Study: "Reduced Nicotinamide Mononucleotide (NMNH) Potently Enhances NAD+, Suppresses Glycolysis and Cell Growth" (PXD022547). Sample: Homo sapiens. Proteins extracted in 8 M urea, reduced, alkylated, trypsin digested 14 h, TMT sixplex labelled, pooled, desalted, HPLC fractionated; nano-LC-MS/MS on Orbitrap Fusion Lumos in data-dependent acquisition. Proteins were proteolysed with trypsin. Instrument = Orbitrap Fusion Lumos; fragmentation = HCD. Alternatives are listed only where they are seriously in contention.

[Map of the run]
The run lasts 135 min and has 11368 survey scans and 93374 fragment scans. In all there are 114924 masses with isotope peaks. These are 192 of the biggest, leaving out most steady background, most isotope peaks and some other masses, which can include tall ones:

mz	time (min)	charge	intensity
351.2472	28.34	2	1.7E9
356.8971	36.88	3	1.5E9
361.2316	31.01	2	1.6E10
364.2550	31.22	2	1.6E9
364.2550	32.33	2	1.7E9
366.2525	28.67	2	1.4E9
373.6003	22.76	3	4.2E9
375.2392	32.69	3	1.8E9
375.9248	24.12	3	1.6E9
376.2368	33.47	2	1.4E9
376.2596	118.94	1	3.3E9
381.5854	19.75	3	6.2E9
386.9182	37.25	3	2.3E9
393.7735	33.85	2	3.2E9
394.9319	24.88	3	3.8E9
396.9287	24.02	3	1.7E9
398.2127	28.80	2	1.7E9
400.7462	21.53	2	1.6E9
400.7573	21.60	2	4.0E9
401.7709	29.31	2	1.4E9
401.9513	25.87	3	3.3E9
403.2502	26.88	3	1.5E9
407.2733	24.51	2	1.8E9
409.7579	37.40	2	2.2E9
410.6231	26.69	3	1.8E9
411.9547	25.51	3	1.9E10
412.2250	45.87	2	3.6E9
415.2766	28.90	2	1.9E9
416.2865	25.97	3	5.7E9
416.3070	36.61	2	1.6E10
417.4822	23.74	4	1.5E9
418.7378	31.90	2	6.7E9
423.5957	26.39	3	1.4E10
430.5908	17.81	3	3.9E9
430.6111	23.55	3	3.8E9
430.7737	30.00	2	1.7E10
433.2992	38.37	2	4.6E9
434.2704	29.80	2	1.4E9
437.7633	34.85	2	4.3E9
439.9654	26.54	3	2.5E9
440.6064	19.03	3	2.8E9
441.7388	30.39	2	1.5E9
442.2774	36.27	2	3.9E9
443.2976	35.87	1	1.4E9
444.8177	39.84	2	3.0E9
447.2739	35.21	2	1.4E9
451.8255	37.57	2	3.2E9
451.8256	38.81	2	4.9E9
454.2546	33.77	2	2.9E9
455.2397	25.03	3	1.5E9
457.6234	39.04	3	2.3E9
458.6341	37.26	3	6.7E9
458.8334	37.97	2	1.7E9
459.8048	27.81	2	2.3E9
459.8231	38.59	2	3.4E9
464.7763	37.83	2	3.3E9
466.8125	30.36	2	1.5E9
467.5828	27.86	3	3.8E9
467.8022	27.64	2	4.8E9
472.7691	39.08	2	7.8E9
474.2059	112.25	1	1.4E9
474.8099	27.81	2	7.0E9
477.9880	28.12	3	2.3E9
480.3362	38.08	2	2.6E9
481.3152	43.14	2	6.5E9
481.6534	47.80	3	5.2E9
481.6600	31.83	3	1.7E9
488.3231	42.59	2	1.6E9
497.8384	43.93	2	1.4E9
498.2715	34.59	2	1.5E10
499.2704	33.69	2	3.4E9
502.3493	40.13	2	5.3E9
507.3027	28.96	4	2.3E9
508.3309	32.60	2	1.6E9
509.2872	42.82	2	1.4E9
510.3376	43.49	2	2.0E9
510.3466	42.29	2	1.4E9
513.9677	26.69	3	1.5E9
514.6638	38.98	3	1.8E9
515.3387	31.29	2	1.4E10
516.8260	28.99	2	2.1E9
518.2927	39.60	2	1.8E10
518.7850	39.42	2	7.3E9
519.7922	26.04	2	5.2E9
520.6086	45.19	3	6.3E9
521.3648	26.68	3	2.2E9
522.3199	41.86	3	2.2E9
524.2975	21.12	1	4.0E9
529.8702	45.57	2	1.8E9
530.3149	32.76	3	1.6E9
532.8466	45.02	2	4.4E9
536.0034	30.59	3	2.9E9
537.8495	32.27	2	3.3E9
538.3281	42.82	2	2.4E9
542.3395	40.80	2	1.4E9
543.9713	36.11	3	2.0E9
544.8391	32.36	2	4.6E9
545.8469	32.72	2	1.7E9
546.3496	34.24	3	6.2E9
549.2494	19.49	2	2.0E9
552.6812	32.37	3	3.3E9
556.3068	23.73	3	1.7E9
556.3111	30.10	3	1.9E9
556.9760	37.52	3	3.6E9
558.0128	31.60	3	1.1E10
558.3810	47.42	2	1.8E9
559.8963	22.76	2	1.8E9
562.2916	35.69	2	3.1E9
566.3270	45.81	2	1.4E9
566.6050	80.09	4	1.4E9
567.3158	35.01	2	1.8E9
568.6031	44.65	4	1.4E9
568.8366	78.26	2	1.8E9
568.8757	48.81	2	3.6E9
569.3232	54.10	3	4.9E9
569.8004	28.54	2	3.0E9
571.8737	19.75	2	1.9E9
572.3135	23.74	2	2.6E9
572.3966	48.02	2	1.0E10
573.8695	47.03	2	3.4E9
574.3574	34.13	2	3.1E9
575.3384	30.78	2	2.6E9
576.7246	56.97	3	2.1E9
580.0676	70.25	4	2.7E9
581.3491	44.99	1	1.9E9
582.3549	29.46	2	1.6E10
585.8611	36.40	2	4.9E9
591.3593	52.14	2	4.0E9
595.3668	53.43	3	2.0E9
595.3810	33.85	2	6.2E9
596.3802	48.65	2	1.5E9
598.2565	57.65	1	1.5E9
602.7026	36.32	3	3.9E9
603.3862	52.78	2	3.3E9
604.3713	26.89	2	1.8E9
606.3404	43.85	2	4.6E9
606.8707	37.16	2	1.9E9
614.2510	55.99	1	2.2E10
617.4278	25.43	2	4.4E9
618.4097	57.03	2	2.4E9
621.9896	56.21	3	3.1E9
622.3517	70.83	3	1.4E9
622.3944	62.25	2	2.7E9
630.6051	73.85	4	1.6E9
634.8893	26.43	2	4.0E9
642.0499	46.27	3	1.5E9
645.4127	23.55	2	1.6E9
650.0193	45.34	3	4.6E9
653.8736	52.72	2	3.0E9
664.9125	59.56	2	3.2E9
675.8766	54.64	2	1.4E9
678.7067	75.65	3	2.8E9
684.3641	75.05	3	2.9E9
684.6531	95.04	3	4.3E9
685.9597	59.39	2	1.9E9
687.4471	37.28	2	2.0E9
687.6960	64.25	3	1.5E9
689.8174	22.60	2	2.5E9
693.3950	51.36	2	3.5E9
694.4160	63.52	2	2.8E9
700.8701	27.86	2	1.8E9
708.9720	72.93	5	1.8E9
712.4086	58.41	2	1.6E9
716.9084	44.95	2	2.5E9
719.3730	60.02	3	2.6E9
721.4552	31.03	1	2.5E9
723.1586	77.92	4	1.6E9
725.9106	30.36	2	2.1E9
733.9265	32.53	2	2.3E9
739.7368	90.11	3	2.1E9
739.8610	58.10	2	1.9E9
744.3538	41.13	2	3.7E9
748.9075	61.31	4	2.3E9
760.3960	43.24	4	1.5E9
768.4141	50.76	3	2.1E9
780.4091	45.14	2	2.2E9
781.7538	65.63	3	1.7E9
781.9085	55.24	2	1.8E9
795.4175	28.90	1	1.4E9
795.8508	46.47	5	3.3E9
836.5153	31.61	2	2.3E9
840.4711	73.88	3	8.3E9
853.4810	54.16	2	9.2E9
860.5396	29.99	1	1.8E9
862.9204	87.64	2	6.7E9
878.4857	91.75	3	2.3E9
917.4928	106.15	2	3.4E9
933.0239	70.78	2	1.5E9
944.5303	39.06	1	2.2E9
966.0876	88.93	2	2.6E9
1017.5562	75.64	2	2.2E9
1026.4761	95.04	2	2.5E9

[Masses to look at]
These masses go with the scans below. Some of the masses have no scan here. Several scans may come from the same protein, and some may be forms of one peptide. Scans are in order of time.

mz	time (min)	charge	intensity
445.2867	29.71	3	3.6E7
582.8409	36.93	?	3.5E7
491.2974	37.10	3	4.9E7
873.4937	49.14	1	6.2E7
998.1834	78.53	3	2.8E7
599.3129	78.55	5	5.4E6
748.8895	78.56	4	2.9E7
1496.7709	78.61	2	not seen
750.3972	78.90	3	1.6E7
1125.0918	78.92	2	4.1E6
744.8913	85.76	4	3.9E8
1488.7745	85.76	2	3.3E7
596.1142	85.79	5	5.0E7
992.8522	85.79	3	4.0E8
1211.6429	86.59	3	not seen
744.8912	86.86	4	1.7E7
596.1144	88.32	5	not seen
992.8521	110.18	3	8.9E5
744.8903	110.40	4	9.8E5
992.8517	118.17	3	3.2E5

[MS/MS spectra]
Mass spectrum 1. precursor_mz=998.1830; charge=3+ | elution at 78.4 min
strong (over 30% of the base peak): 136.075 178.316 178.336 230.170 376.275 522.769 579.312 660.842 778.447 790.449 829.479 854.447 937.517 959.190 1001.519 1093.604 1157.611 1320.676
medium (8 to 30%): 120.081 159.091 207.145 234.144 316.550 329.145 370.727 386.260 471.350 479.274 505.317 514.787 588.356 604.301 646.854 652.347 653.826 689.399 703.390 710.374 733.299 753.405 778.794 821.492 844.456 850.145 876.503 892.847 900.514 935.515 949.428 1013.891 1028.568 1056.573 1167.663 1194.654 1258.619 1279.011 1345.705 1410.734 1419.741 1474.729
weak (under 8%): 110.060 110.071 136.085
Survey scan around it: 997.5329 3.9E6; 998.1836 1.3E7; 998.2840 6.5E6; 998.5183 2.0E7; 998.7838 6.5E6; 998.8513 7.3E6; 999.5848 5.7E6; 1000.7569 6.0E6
Peptide call: IK(tmt)WGDAGAEYVVESTGVFTTM(ox)EK(tmt)
Certainty: almost certain
Competing matches: none found
Peak annotations:
120.08	imm F
136.08	imm Y
159.09	imm W
230.17	cleaved tag
329.15	AGAE internal
376.28	y(1)
471.35	b(2)
479.27	b(7)^2
505.32	y(2)
514.79	b(8)^2
579.31	b(9)^2
588.36	y(3)-CH4SO
652.35	y(3)
660.84	b(10)^2
689.40	y(4)-CH4SO
710.37	b(11)^2
753.41	y(4)
790.45	y(5)-CH4SO
829.48	b(5)
854.45	y(5)
900.51	b(6)
937.52	y(6)-CH4SO
1001.52	y(6)
1028.57	b(8)
1093.60	y(8)-CH4SO
1157.61	b(9)
1194.65	y(9)-CH4SO
1320.68	b(10)
1345.71	y(10)
1410.73	y(11)-CH4SO
1419.74	b(11)
1474.73	y(11)

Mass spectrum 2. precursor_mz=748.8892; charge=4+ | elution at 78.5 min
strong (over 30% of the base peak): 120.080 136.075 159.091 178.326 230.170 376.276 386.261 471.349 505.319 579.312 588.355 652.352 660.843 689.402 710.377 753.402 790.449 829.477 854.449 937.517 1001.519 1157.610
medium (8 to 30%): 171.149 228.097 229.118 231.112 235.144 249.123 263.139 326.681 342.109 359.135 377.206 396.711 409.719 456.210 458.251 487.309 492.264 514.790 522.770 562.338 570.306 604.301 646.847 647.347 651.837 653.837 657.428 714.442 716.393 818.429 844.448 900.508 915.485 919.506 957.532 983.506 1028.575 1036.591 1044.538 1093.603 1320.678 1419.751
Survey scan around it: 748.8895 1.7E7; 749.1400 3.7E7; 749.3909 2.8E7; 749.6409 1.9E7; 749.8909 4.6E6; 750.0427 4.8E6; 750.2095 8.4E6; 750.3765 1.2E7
The same neutral mass as scan 1, at another charge and at about the same time. Recurring here: scan 1's b(11), b(11)^2, y(1), y(2), y(3), y(4), y(5) and y(6).
Peptide call: IK(tmt)WGDAGAEYVVESTGVFTTM(ox)EK(tmt)
Certainty: almost certain
Competing matches: none found
Peak annotations:
120.08	imm F
136.08	imm Y
159.09	imm W
229.12	VE internal
230.17	cleaved tag
231.11	FT-H2O internal
235.14	YV-CO internal
249.12	FT internal
263.14	YV internal
326.68	y(3)^2
359.14	WGD internal
376.28	y(1)
377.21	y(4)^2
471.35	b(2)
487.31	y(2)-H2O
505.32	y(2)
514.79	b(8)^2
570.31	b(9)-H2O^2
579.31	b(9)^2
588.36	y(3)-CH4SO
651.84	b(10)-H2O^2
652.35	y(3)
657.43	b(3)
660.84	b(10)^2
689.40	y(4)-CH4SO
710.38	b(11)^2
716.39	K(tmt)WGD internal
753.40	y(4)
790.45	y(5)-CH4SO
829.48	b(5)
854.45	y(5)
900.51	b(6)
937.52	y(6)-CH4SO
957.53	b(7)
983.51	y(6)-H2O
1001.52	y(6)
1028.58	b(8)
1036.59	y(7)-CH4SO
1093.60	y(8)-CH4SO
1157.61	b(9)
1320.68	b(10)
1419.75	b(11)

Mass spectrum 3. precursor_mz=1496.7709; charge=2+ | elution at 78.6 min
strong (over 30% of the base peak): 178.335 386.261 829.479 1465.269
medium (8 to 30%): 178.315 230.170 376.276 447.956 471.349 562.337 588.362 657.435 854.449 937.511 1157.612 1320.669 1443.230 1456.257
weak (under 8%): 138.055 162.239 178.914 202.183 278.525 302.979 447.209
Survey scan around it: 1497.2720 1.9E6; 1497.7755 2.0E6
Same neutral mass as scan 1, at another charge and at about the same time. Shared peaks include scan 1's b(2), b(5), b(9), b(10), y(1) and y(5).
Peptide call: IK(tmt)WGDAGAEYVVESTGVFTTM(ox)EK(tmt)
Certainty: highly likely
Competing matches: none found
Peak annotations:
230.17	cleaved tag
376.28	y(1)
471.35	b(2)
657.44	b(3)
829.48	b(5)
854.45	y(5)
1157.61	b(9)
1320.67	b(10)

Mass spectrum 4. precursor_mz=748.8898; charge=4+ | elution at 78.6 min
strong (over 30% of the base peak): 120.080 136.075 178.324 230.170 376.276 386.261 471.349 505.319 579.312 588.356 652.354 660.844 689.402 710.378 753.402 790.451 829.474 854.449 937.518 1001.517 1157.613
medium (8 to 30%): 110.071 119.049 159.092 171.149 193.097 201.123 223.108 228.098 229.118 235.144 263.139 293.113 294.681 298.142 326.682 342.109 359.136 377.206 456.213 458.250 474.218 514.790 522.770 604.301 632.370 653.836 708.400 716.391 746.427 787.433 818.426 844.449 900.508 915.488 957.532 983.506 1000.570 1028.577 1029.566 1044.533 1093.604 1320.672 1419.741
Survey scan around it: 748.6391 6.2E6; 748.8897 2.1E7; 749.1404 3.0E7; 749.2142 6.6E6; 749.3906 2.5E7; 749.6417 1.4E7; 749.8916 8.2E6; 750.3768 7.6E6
The same precursor as scan 2 and at about the same time. The peaks in common include that scan's y(1), y(2), y(3), y(3)^2, y(4), y(4)^2, y(5) and y(6).
Peptide call: IK(tmt)WGDAGAEYVVESTGVFTTM(ox)EK(tmt)
Certainty: highly likely
Competing matches: none found
Peak annotations:
120.08	imm F
136.08	imm Y
159.09	imm W
201.12	VE-CO internal
229.12	VE internal
230.17	cleaved tag
235.14	YV-CO internal
263.14	YV internal
293.11	EY internal
294.68	y(3)-CH4SO^2
326.68	y(3)^2
359.14	WGD internal
376.28	y(1)
377.21	y(4)^2
471.35	b(2)
505.32	y(2)
514.79	b(8)^2
579.31	b(9)^2
588.36	y(3)-CH4SO
652.35	y(3)
660.84	b(10)^2
689.40	y(4)-CH4SO
710.38	b(11)^2
716.39	K(tmt)WGD internal
753.40	y(4)
790.45	y(5)-CH4SO
829.47	b(5)
854.45	y(5)
900.51	b(6)
937.52	y(6)-CH4SO
957.53	b(7)
983.51	y(6)-H2O
1001.52	y(6)
1028.58	b(8)
1093.60	y(8)-CH4SO
1157.61	b(9)
1320.67	b(10)
1419.74	b(11)

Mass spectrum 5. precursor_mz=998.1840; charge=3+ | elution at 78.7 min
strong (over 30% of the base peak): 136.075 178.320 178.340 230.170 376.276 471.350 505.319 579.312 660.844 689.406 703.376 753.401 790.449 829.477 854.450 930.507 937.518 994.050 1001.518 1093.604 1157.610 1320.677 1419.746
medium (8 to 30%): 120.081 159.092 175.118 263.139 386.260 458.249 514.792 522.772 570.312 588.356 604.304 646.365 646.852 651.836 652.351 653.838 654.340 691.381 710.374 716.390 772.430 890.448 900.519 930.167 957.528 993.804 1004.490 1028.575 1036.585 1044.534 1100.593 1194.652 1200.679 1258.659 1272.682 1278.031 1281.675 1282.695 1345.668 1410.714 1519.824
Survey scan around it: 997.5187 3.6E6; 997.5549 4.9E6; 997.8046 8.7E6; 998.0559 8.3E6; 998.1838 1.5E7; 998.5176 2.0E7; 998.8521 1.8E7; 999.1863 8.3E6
Same neutral mass as scan 4, at another charge and at about the same time. The peaks in common include scan 4's b(11), b(11)^2, y(1), y(2), y(3), y(4), y(5) and y(6).
Peptide call: IK(tmt)WGDAGAEYVVESTGVFTTM(ox)EK(tmt)
Certainty: almost certain
Competing matches: none found
Peak annotations:
120.08	imm F
136.08	imm Y
159.09	imm W
230.17	cleaved tag
263.14	YV internal
376.28	y(1)
471.35	b(2)
505.32	y(2)
514.79	b(8)^2
570.31	b(9)-H2O^2
579.31	b(9)^2
588.36	y(3)-CH4SO
651.84	b(10)-H2O^2
652.35	y(3)
660.84	b(10)^2
689.41	y(4)-CH4SO
710.37	b(11)^2
716.39	K(tmt)WGD internal
753.40	y(4)
790.45	y(5)-CH4SO
829.48	b(5)
854.45	y(5)
900.52	b(6)
937.52	y(6)-CH4SO
957.53	b(7)
1001.52	y(6)
1028.58	b(8)
1036.59	y(7)-CH4SO
1093.60	y(8)-CH4SO
1100.59	y(7)
1157.61	b(9)
1194.65	y(9)-CH4SO
1258.66	y(9)
1320.68	b(10)
1419.75	b(11)

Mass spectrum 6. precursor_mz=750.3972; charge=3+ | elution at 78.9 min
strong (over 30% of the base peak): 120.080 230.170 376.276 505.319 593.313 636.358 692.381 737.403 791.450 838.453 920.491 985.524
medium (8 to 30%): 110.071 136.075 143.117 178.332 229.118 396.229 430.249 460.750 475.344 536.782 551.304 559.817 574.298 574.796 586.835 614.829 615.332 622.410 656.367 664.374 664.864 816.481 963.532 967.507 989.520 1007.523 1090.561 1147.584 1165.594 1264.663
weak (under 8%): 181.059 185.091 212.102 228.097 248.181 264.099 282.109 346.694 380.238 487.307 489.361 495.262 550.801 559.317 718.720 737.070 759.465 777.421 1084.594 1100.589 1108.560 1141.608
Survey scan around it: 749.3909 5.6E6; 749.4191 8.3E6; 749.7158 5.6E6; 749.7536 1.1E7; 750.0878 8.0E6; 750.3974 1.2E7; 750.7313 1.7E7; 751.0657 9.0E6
Peptide call: (tmt)-AEYVVESTGVFTTMEK(tmt)
Certainty: almost certain
Competing matches: none found
Peak annotations:
120.08	imm F
136.08	imm Y
229.12	VE internal
230.17	cleaved tag
376.28	y(1)
430.25	b(2)
487.31	y(2)-H2O
505.32	y(2)
593.31	b(3)
636.36	y(3)
692.38	b(4)
737.40	y(4)
791.45	b(5)
838.45	y(5)
920.49	b(6)
967.51	y(6)-H2O
985.52	y(6)
989.52	b(7)-H2O
1007.52	b(7)
1084.59	y(7)
1090.56	b(8)-H2O
1141.61	y(8)
1147.58	b(9)-H2O
1165.59	b(9)
1264.66	b(10)

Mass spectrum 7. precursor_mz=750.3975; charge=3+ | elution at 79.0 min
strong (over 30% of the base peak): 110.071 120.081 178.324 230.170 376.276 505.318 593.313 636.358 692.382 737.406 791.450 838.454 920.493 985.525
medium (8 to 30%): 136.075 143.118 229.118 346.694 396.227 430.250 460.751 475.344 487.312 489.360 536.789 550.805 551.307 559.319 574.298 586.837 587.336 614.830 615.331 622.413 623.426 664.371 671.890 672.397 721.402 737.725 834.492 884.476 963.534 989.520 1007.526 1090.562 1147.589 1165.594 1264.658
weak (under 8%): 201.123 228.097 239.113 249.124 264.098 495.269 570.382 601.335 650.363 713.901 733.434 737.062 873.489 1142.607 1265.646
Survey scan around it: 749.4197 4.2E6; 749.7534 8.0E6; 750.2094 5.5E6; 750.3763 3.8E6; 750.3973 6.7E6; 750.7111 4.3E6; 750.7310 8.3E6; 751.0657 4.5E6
The same precursor as scan 6 and at about the same time. Recurring here: scan 6's b(9), b(10), y(1), y(2), y(3), y(4), y(5) and y(6).
Peptide call: (tmt)-AEYVVESTGVFTTMEK(tmt)
Certainty: almost certain
Competing matches: none found
Peak annotations:
120.08	imm F
136.08	imm Y
201.12	VE-CO internal
229.12	VE internal
230.17	cleaved tag
249.12	FT internal
376.28	y(1)
430.25	b(2)
487.31	y(2)-H2O
505.32	y(2)
593.31	b(3)
636.36	y(3)
692.38	b(4)
737.41	y(4)
791.45	b(5)
838.45	y(5)
920.49	b(6)
985.53	y(6)
989.52	b(7)-H2O
1007.53	b(7)
1090.56	b(8)-H2O
1147.59	b(9)-H2O
1165.59	b(9)
1264.66	b(10)

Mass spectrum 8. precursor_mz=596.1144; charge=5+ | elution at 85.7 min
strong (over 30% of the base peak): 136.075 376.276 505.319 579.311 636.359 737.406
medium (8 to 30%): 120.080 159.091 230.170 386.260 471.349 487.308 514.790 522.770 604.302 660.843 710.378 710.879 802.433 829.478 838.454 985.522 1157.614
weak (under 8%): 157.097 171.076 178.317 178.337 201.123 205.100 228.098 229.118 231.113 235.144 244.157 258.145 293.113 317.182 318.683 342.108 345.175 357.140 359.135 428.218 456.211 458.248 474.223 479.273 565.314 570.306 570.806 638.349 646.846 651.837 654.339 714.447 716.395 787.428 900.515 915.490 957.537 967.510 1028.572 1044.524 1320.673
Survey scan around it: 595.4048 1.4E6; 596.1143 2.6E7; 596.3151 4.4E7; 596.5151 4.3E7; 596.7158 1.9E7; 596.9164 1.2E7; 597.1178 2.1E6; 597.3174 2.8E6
Relative to scan 1, the neutral mass is about 15.99 Da lighter. The peaks in common include that scan's b(8)^2, b(9), b(9)^2, b(10), b(10)^2, b(11)^2, y(1) and y(2). Moved by the same mass: that scan's y(3) to 636.36, y(4) to 737.41, y(5) to 838.45, y(6) to 985.52.
Peptide call: IK(tmt)WGDAGAEYVVESTGVFTTMEK(tmt)
Certainty: almost certain
Competing matches: none found
Peak annotations:
120.08	imm F
136.08	imm Y
157.10	GV internal
159.09	imm W
201.12	VE-CO internal
229.12	VE internal
230.17	cleaved tag
244.16	y(2)-H2O^2
258.15	TGV internal
293.11	EY internal
318.68	y(3)^2
345.18	STGV internal
359.14	WGD internal
376.28	y(1)
471.35	b(2)
479.27	b(7)^2
487.31	y(2)-H2O
505.32	y(2)
514.79	b(8)^2
570.31	b(9)-H2O^2
570.81	b(9)-H2O^2 13C
579.31	b(9)^2
636.36	y(3)
651.84	b(10)-H2O^2
660.84	b(10)^2
710.38	b(11)^2
710.88	b(11)^2 13C
714.45	b(4)
716.40	K(tmt)WGD internal
737.41	y(4)
829.48	b(5)
838.45	y(5)
900.52	b(6)
957.54	b(7)
967.51	y(6)-H2O
985.52	y(6)
1028.57	b(8)
1157.61	b(9)
1320.67	b(10)

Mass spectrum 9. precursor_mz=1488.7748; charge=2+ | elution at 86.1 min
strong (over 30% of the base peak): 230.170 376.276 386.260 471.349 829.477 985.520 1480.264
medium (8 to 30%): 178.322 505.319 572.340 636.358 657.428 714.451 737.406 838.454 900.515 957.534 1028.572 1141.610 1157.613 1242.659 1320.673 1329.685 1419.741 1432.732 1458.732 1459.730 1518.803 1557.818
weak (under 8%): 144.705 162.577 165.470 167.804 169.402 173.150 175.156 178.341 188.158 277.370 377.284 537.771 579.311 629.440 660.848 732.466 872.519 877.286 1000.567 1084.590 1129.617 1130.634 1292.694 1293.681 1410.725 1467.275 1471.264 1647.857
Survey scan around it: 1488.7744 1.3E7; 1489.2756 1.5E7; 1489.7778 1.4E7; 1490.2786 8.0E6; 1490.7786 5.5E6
The same neutral mass as scan 8, in a different charge state and at about the same time. The peaks in common include that scan's b(9), b(10), y(1), y(2), y(3), y(4), y(5) and y(6).
Peptide call: IK(tmt)WGDAGAEYVVESTGVFTTMEK(tmt)
Certainty: almost certain
Competing matches: none found
Peak annotations:
230.17	cleaved tag
376.28	y(1)
471.35	b(2)
505.32	y(2)
636.36	y(3)
657.43	b(3)
714.45	b(4)
737.41	y(4)
829.48	b(5)
838.45	y(5)
872.52	a(6)
900.52	b(6)
957.53	b(7)
985.52	y(6)
1028.57	b(8)
1084.59	y(7)
1129.62	a(9)
1141.61	y(8)
1157.61	b(9)
1242.66	y(9)
1320.67	b(10)
1329.69	y(10)
1419.74	b(11)
1458.73	y(11)
1459.73	y(11) 13C
1480.26	parent-NH3^2
1518.80	b(12)
1647.86	b(13)

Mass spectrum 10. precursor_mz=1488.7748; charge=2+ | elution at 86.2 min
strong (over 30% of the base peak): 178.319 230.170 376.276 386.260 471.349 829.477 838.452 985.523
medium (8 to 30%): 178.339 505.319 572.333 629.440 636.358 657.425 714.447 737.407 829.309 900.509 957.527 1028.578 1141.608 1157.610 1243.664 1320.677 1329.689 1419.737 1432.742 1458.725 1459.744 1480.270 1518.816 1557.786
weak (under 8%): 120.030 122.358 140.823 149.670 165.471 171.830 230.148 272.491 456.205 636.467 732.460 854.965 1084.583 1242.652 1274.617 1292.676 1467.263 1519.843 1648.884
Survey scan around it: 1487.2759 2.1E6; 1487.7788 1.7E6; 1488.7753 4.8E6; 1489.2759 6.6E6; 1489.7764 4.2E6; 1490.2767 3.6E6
The same precursor as scan 9 and at about the same time. Recurring here: that scan's y(4), y(5), y(6), y(7), y(8), y(9), y(10) and y(11).
Peptide call: IK(tmt)WGDAGAEYVVESTGVFTTMEK(tmt)
Certainty: almost certain
Competing matches: none found
Peak annotations:
230.17	cleaved tag
376.28	y(1)
471.35	b(2)
505.32	y(2)
629.44	a(3)
636.36	y(3)
657.43	b(3)
714.45	b(4)
737.41	y(4)
829.48	b(5)
838.45	y(5)
900.51	b(6)
957.53	b(7)
985.52	y(6)
1028.58	b(8)
1084.58	y(7)
1141.61	y(8)
1157.61	b(9)
1242.65	y(9)
1243.66	y(9) 13C
1292.68	a(10)
1320.68	b(10)
1329.69	y(10)
1419.74	b(11)
1458.73	y(11)
1480.27	parent-NH3^2
1518.82	b(12)
1557.79	y(12)

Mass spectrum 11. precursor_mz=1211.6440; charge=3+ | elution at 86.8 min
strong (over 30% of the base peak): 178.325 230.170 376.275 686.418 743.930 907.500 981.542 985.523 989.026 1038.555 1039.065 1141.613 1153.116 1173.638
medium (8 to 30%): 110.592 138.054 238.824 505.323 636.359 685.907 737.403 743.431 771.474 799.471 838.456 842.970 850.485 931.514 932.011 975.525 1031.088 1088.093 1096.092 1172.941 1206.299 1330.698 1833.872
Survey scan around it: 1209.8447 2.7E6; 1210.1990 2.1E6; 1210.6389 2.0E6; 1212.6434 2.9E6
Relative to scan 8, the neutral mass is about 656.37 Da heavier. The peaks in common include scan 8's y(1), y(2), y(3), y(4), y(5) and y(6). Moved by the same mass, divided by the ion's charge: that scan's b(8)^2 to 842.97 (b(12)^2 here), b(9)^2 to 907.50 (b(13)^2 here), b(10)^2 to 989.03 (b(14)^2 here), b(11)^2 to 1038.56 (b(15)^2 here).
Peptide call: DPSK(tmt)IK(tmt)WGDAGAEYVVESTGVFTTMEK(tmt)
Certainty: almost certain
Competing matches: none found
Peak annotations:
230.17	cleaved tag
376.28	y(1)
505.32	y(2)
636.36	y(3)
685.91	b(8)^2
737.40	y(4)
743.43	b(9)^2
743.93	b(9)^2 13C
838.46	y(5)
842.97	b(12)^2
907.50	b(13)^2
985.52	y(6)
989.03	b(14)^2
1038.56	b(15)^2
1039.07	b(15)^2 13C
1088.09	b(16)^2
1141.61	y(8)

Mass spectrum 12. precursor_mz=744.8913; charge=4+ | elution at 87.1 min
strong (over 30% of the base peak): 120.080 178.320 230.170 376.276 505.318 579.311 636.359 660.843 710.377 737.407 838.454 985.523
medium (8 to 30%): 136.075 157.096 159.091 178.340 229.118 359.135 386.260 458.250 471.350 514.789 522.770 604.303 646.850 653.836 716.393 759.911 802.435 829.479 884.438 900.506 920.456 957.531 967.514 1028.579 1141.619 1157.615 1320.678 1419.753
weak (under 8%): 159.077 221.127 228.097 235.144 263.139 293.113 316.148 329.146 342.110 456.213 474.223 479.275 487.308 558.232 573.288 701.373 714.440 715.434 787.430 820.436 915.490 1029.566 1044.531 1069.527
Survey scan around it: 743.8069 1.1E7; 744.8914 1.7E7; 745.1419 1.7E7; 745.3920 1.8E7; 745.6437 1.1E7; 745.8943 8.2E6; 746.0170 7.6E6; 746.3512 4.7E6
Same neutral mass as scan 8, at another charge. Recurring here: scan 8's b(10)^2, b(11)^2, y(1), y(2), y(3), y(4), y(5) and y(6).
Peptide call: IK(tmt)WGDAGAEYVVESTGVFTTMEK(tmt)
Certainty: almost certain
Competing matches: none found
Peak annotations:
120.08	imm F
136.08	imm Y
157.10	GV internal
159.08	TG internal
159.09	imm W
229.12	VE internal
230.17	cleaved tag
235.14	YV-CO internal
263.14	YV internal
293.11	EY internal
316.15	VES internal
329.15	AGAE internal
359.14	WGD internal
376.28	y(1)
471.35	b(2)
479.28	b(7)^2
487.31	y(2)-H2O
505.32	y(2)
514.79	b(8)^2
579.31	b(9)^2
636.36	y(3)
660.84	b(10)^2
701.37	b(11)-H2O^2
710.38	b(11)^2
716.39	K(tmt)WGD internal
737.41	y(4)
759.91	b(12)^2
829.48	b(5)
838.45	y(5)
900.51	b(6)
957.53	b(7)
967.51	y(6)-H2O
985.52	y(6)
1028.58	b(8)
1141.62	y(8)
1157.62	b(9)
1320.68	b(10)
1419.75	b(11)

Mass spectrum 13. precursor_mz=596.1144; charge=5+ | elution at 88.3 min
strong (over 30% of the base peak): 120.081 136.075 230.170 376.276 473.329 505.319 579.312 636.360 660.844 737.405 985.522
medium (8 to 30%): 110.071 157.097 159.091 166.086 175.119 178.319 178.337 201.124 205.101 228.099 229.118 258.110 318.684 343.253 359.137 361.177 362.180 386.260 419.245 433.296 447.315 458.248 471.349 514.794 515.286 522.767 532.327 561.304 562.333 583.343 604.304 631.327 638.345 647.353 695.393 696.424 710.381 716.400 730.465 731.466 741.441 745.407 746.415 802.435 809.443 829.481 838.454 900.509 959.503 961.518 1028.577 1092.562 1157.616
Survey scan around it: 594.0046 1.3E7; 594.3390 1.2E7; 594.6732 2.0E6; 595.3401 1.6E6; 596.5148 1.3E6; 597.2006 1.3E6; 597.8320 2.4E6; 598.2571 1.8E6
The same precursor as scan 8, but 3 min later. Shared peaks include that scan's b(11)^2, y(1), y(2), y(3), y(3)^2, y(4), y(5) and y(6).
Peptide call: IK(tmt)WGDAGAEYVVESTGVFTTMEK(tmt)
Certainty: almost certain
Competing matches: none found
Peak annotations:
120.08	imm F
136.08	imm Y
157.10	GV internal
159.09	imm W
201.12	VE-CO internal
229.12	VE internal
230.17	cleaved tag
258.11	GAE internal
318.68	y(3)^2
359.14	WGD internal
376.28	y(1)
471.35	b(2)
505.32	y(2)
514.79	b(8)^2
579.31	b(9)^2
636.36	y(3)
660.84	b(10)^2
710.38	b(11)^2
737.41	y(4)
829.48	b(5)
838.45	y(5)
900.51	b(6)
985.52	y(6)
1028.58	b(8)
1157.62	b(9)

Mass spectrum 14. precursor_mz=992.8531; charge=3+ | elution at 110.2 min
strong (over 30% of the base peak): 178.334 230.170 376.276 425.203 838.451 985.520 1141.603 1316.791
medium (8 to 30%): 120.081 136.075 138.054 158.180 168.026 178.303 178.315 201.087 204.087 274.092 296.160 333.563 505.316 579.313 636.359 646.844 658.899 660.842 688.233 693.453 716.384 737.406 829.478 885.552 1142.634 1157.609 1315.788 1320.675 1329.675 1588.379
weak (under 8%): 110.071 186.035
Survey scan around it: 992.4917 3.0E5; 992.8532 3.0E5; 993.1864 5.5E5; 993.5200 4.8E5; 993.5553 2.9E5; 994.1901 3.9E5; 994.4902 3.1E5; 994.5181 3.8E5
Same neutral mass as scan 12, in a different charge state, but 23 min later. The peaks in common include that scan's b(10)^2, y(1), y(2), y(3), y(4), y(5), y(6) and y(8).
Peptide call: IK(tmt)WGDAGAEYVVESTGVFTTMEK(tmt)
Certainty: almost certain
Competing matches: none found
Peak annotations:
120.08	imm F
136.08	imm Y
201.09	AE internal
230.17	cleaved tag
376.28	y(1)
505.32	y(2)
579.31	b(9)^2
636.36	y(3)
660.84	b(10)^2
737.41	y(4)
829.48	b(5)
838.45	y(5)
985.52	y(6)
1141.60	y(8)
1157.61	b(9)
1320.68	b(10)
1329.68	y(10)

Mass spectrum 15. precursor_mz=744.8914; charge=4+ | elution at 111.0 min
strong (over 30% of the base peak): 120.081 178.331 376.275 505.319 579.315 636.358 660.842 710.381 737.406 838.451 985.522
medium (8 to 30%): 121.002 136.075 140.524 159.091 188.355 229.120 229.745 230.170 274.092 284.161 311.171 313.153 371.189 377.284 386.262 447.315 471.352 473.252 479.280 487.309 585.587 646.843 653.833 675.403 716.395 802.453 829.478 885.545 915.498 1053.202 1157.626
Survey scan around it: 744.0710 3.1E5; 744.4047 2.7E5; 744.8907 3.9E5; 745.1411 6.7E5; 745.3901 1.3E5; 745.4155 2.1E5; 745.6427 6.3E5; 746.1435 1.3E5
Same precursor as scan 12, but 24 min later. Shared peaks include that scan's b(10)^2, b(11)^2, y(1), y(2), y(3), y(4), y(5) and y(6).
Peptide call: IK(tmt)WGDAGAEYVVESTGVFTTMEK(tmt)
Certainty: almost certain
Competing matches: none found
Peak annotations:
120.08	imm F
136.08	imm Y
159.09	imm W
229.12	VE internal
230.17	cleaved tag
376.28	y(1)
471.35	b(2)
479.28	b(7)^2
487.31	y(2)-H2O
505.32	y(2)
579.32	b(9)^2
636.36	y(3)
660.84	b(10)^2
710.38	b(11)^2
716.40	K(tmt)WGD internal
737.41	y(4)
829.48	b(5)
838.45	y(5)
985.52	y(6)
1157.63	b(9)

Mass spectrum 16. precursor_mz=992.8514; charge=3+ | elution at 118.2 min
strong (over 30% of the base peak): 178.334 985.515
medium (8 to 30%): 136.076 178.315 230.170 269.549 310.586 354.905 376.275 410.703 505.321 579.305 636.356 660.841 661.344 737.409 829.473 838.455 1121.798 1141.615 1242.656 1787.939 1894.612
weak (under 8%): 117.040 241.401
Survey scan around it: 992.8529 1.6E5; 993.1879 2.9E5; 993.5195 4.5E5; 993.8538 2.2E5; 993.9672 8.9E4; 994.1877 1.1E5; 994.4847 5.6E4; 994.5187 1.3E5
Same neutral mass as scan 9, in a different charge state, but 32 min later. Recurring here: scan 9's y(1), y(2), y(3), y(4), y(5), y(6), y(8) and y(9).
Peptide call: IK(tmt)WGDAGAEYVVESTGVFTTMEK(tmt)
Certainty: almost certain
Competing matches: none found
Peak annotations:
136.08	imm Y
230.17	cleaved tag
376.28	y(1)
505.32	y(2)
579.31	b(9)^2
636.36	y(3)
660.84	b(10)^2
661.34	b(10)^2 13C
737.41	y(4)
829.47	b(5)
838.46	y(5)
985.52	y(6)
1141.62	y(8)
1242.66	y(9)

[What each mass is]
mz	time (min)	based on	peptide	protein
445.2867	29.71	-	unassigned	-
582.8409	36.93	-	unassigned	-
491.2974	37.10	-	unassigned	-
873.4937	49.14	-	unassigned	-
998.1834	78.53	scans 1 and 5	IK(tmt)WGDAGAEYVVESTGVFTTM(ox)EK(tmt)	GAPDH
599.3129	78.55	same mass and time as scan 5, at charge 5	IK(tmt)WGDAGAEYVVESTGVFTTM(ox)EK(tmt)	GAPDH
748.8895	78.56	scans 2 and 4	IK(tmt)WGDAGAEYVVESTGVFTTM(ox)EK(tmt)	GAPDH
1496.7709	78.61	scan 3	IK(tmt)WGDAGAEYVVESTGVFTTM(ox)EK(tmt)	GAPDH
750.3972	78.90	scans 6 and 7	(tmt)-AEYVVESTGVFTTMEK(tmt)	GAPDH
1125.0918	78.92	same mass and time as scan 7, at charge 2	(tmt)-AEYVVESTGVFTTMEK(tmt)	GAPDH
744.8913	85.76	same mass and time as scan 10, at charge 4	IK(tmt)WGDAGAEYVVESTGVFTTMEK(tmt)	GAPDH
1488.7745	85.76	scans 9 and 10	IK(tmt)WGDAGAEYVVESTGVFTTMEK(tmt)	GAPDH
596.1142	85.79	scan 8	IK(tmt)WGDAGAEYVVESTGVFTTMEK(tmt)	GAPDH
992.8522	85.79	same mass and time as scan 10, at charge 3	IK(tmt)WGDAGAEYVVESTGVFTTMEK(tmt)	GAPDH
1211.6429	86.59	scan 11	DPSK(tmt)IK(tmt)WGDAGAEYVVESTGVFTTMEK(tmt)	GAPDH
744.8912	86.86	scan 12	IK(tmt)WGDAGAEYVVESTGVFTTMEK(tmt)	GAPDH
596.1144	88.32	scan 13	IK(tmt)WGDAGAEYVVESTGVFTTMEK(tmt)	GAPDH
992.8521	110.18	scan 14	IK(tmt)WGDAGAEYVVESTGVFTTMEK(tmt)	GAPDH
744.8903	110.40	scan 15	IK(tmt)WGDAGAEYVVESTGVFTTMEK(tmt)	GAPDH
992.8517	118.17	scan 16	IK(tmt)WGDAGAEYVVESTGVFTTMEK(tmt)	GAPDH

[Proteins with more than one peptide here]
- Scans 1, 2, 3, 4, 5, 6, 7, 8, 9, 10, 11, 12, 13, 14, 15 and 16: 3 peptides of Glyceraldehyde-3-phosphate dehydrogenase (GAPDH, P04406). These scans cover residues 81-107 of its 335 residues.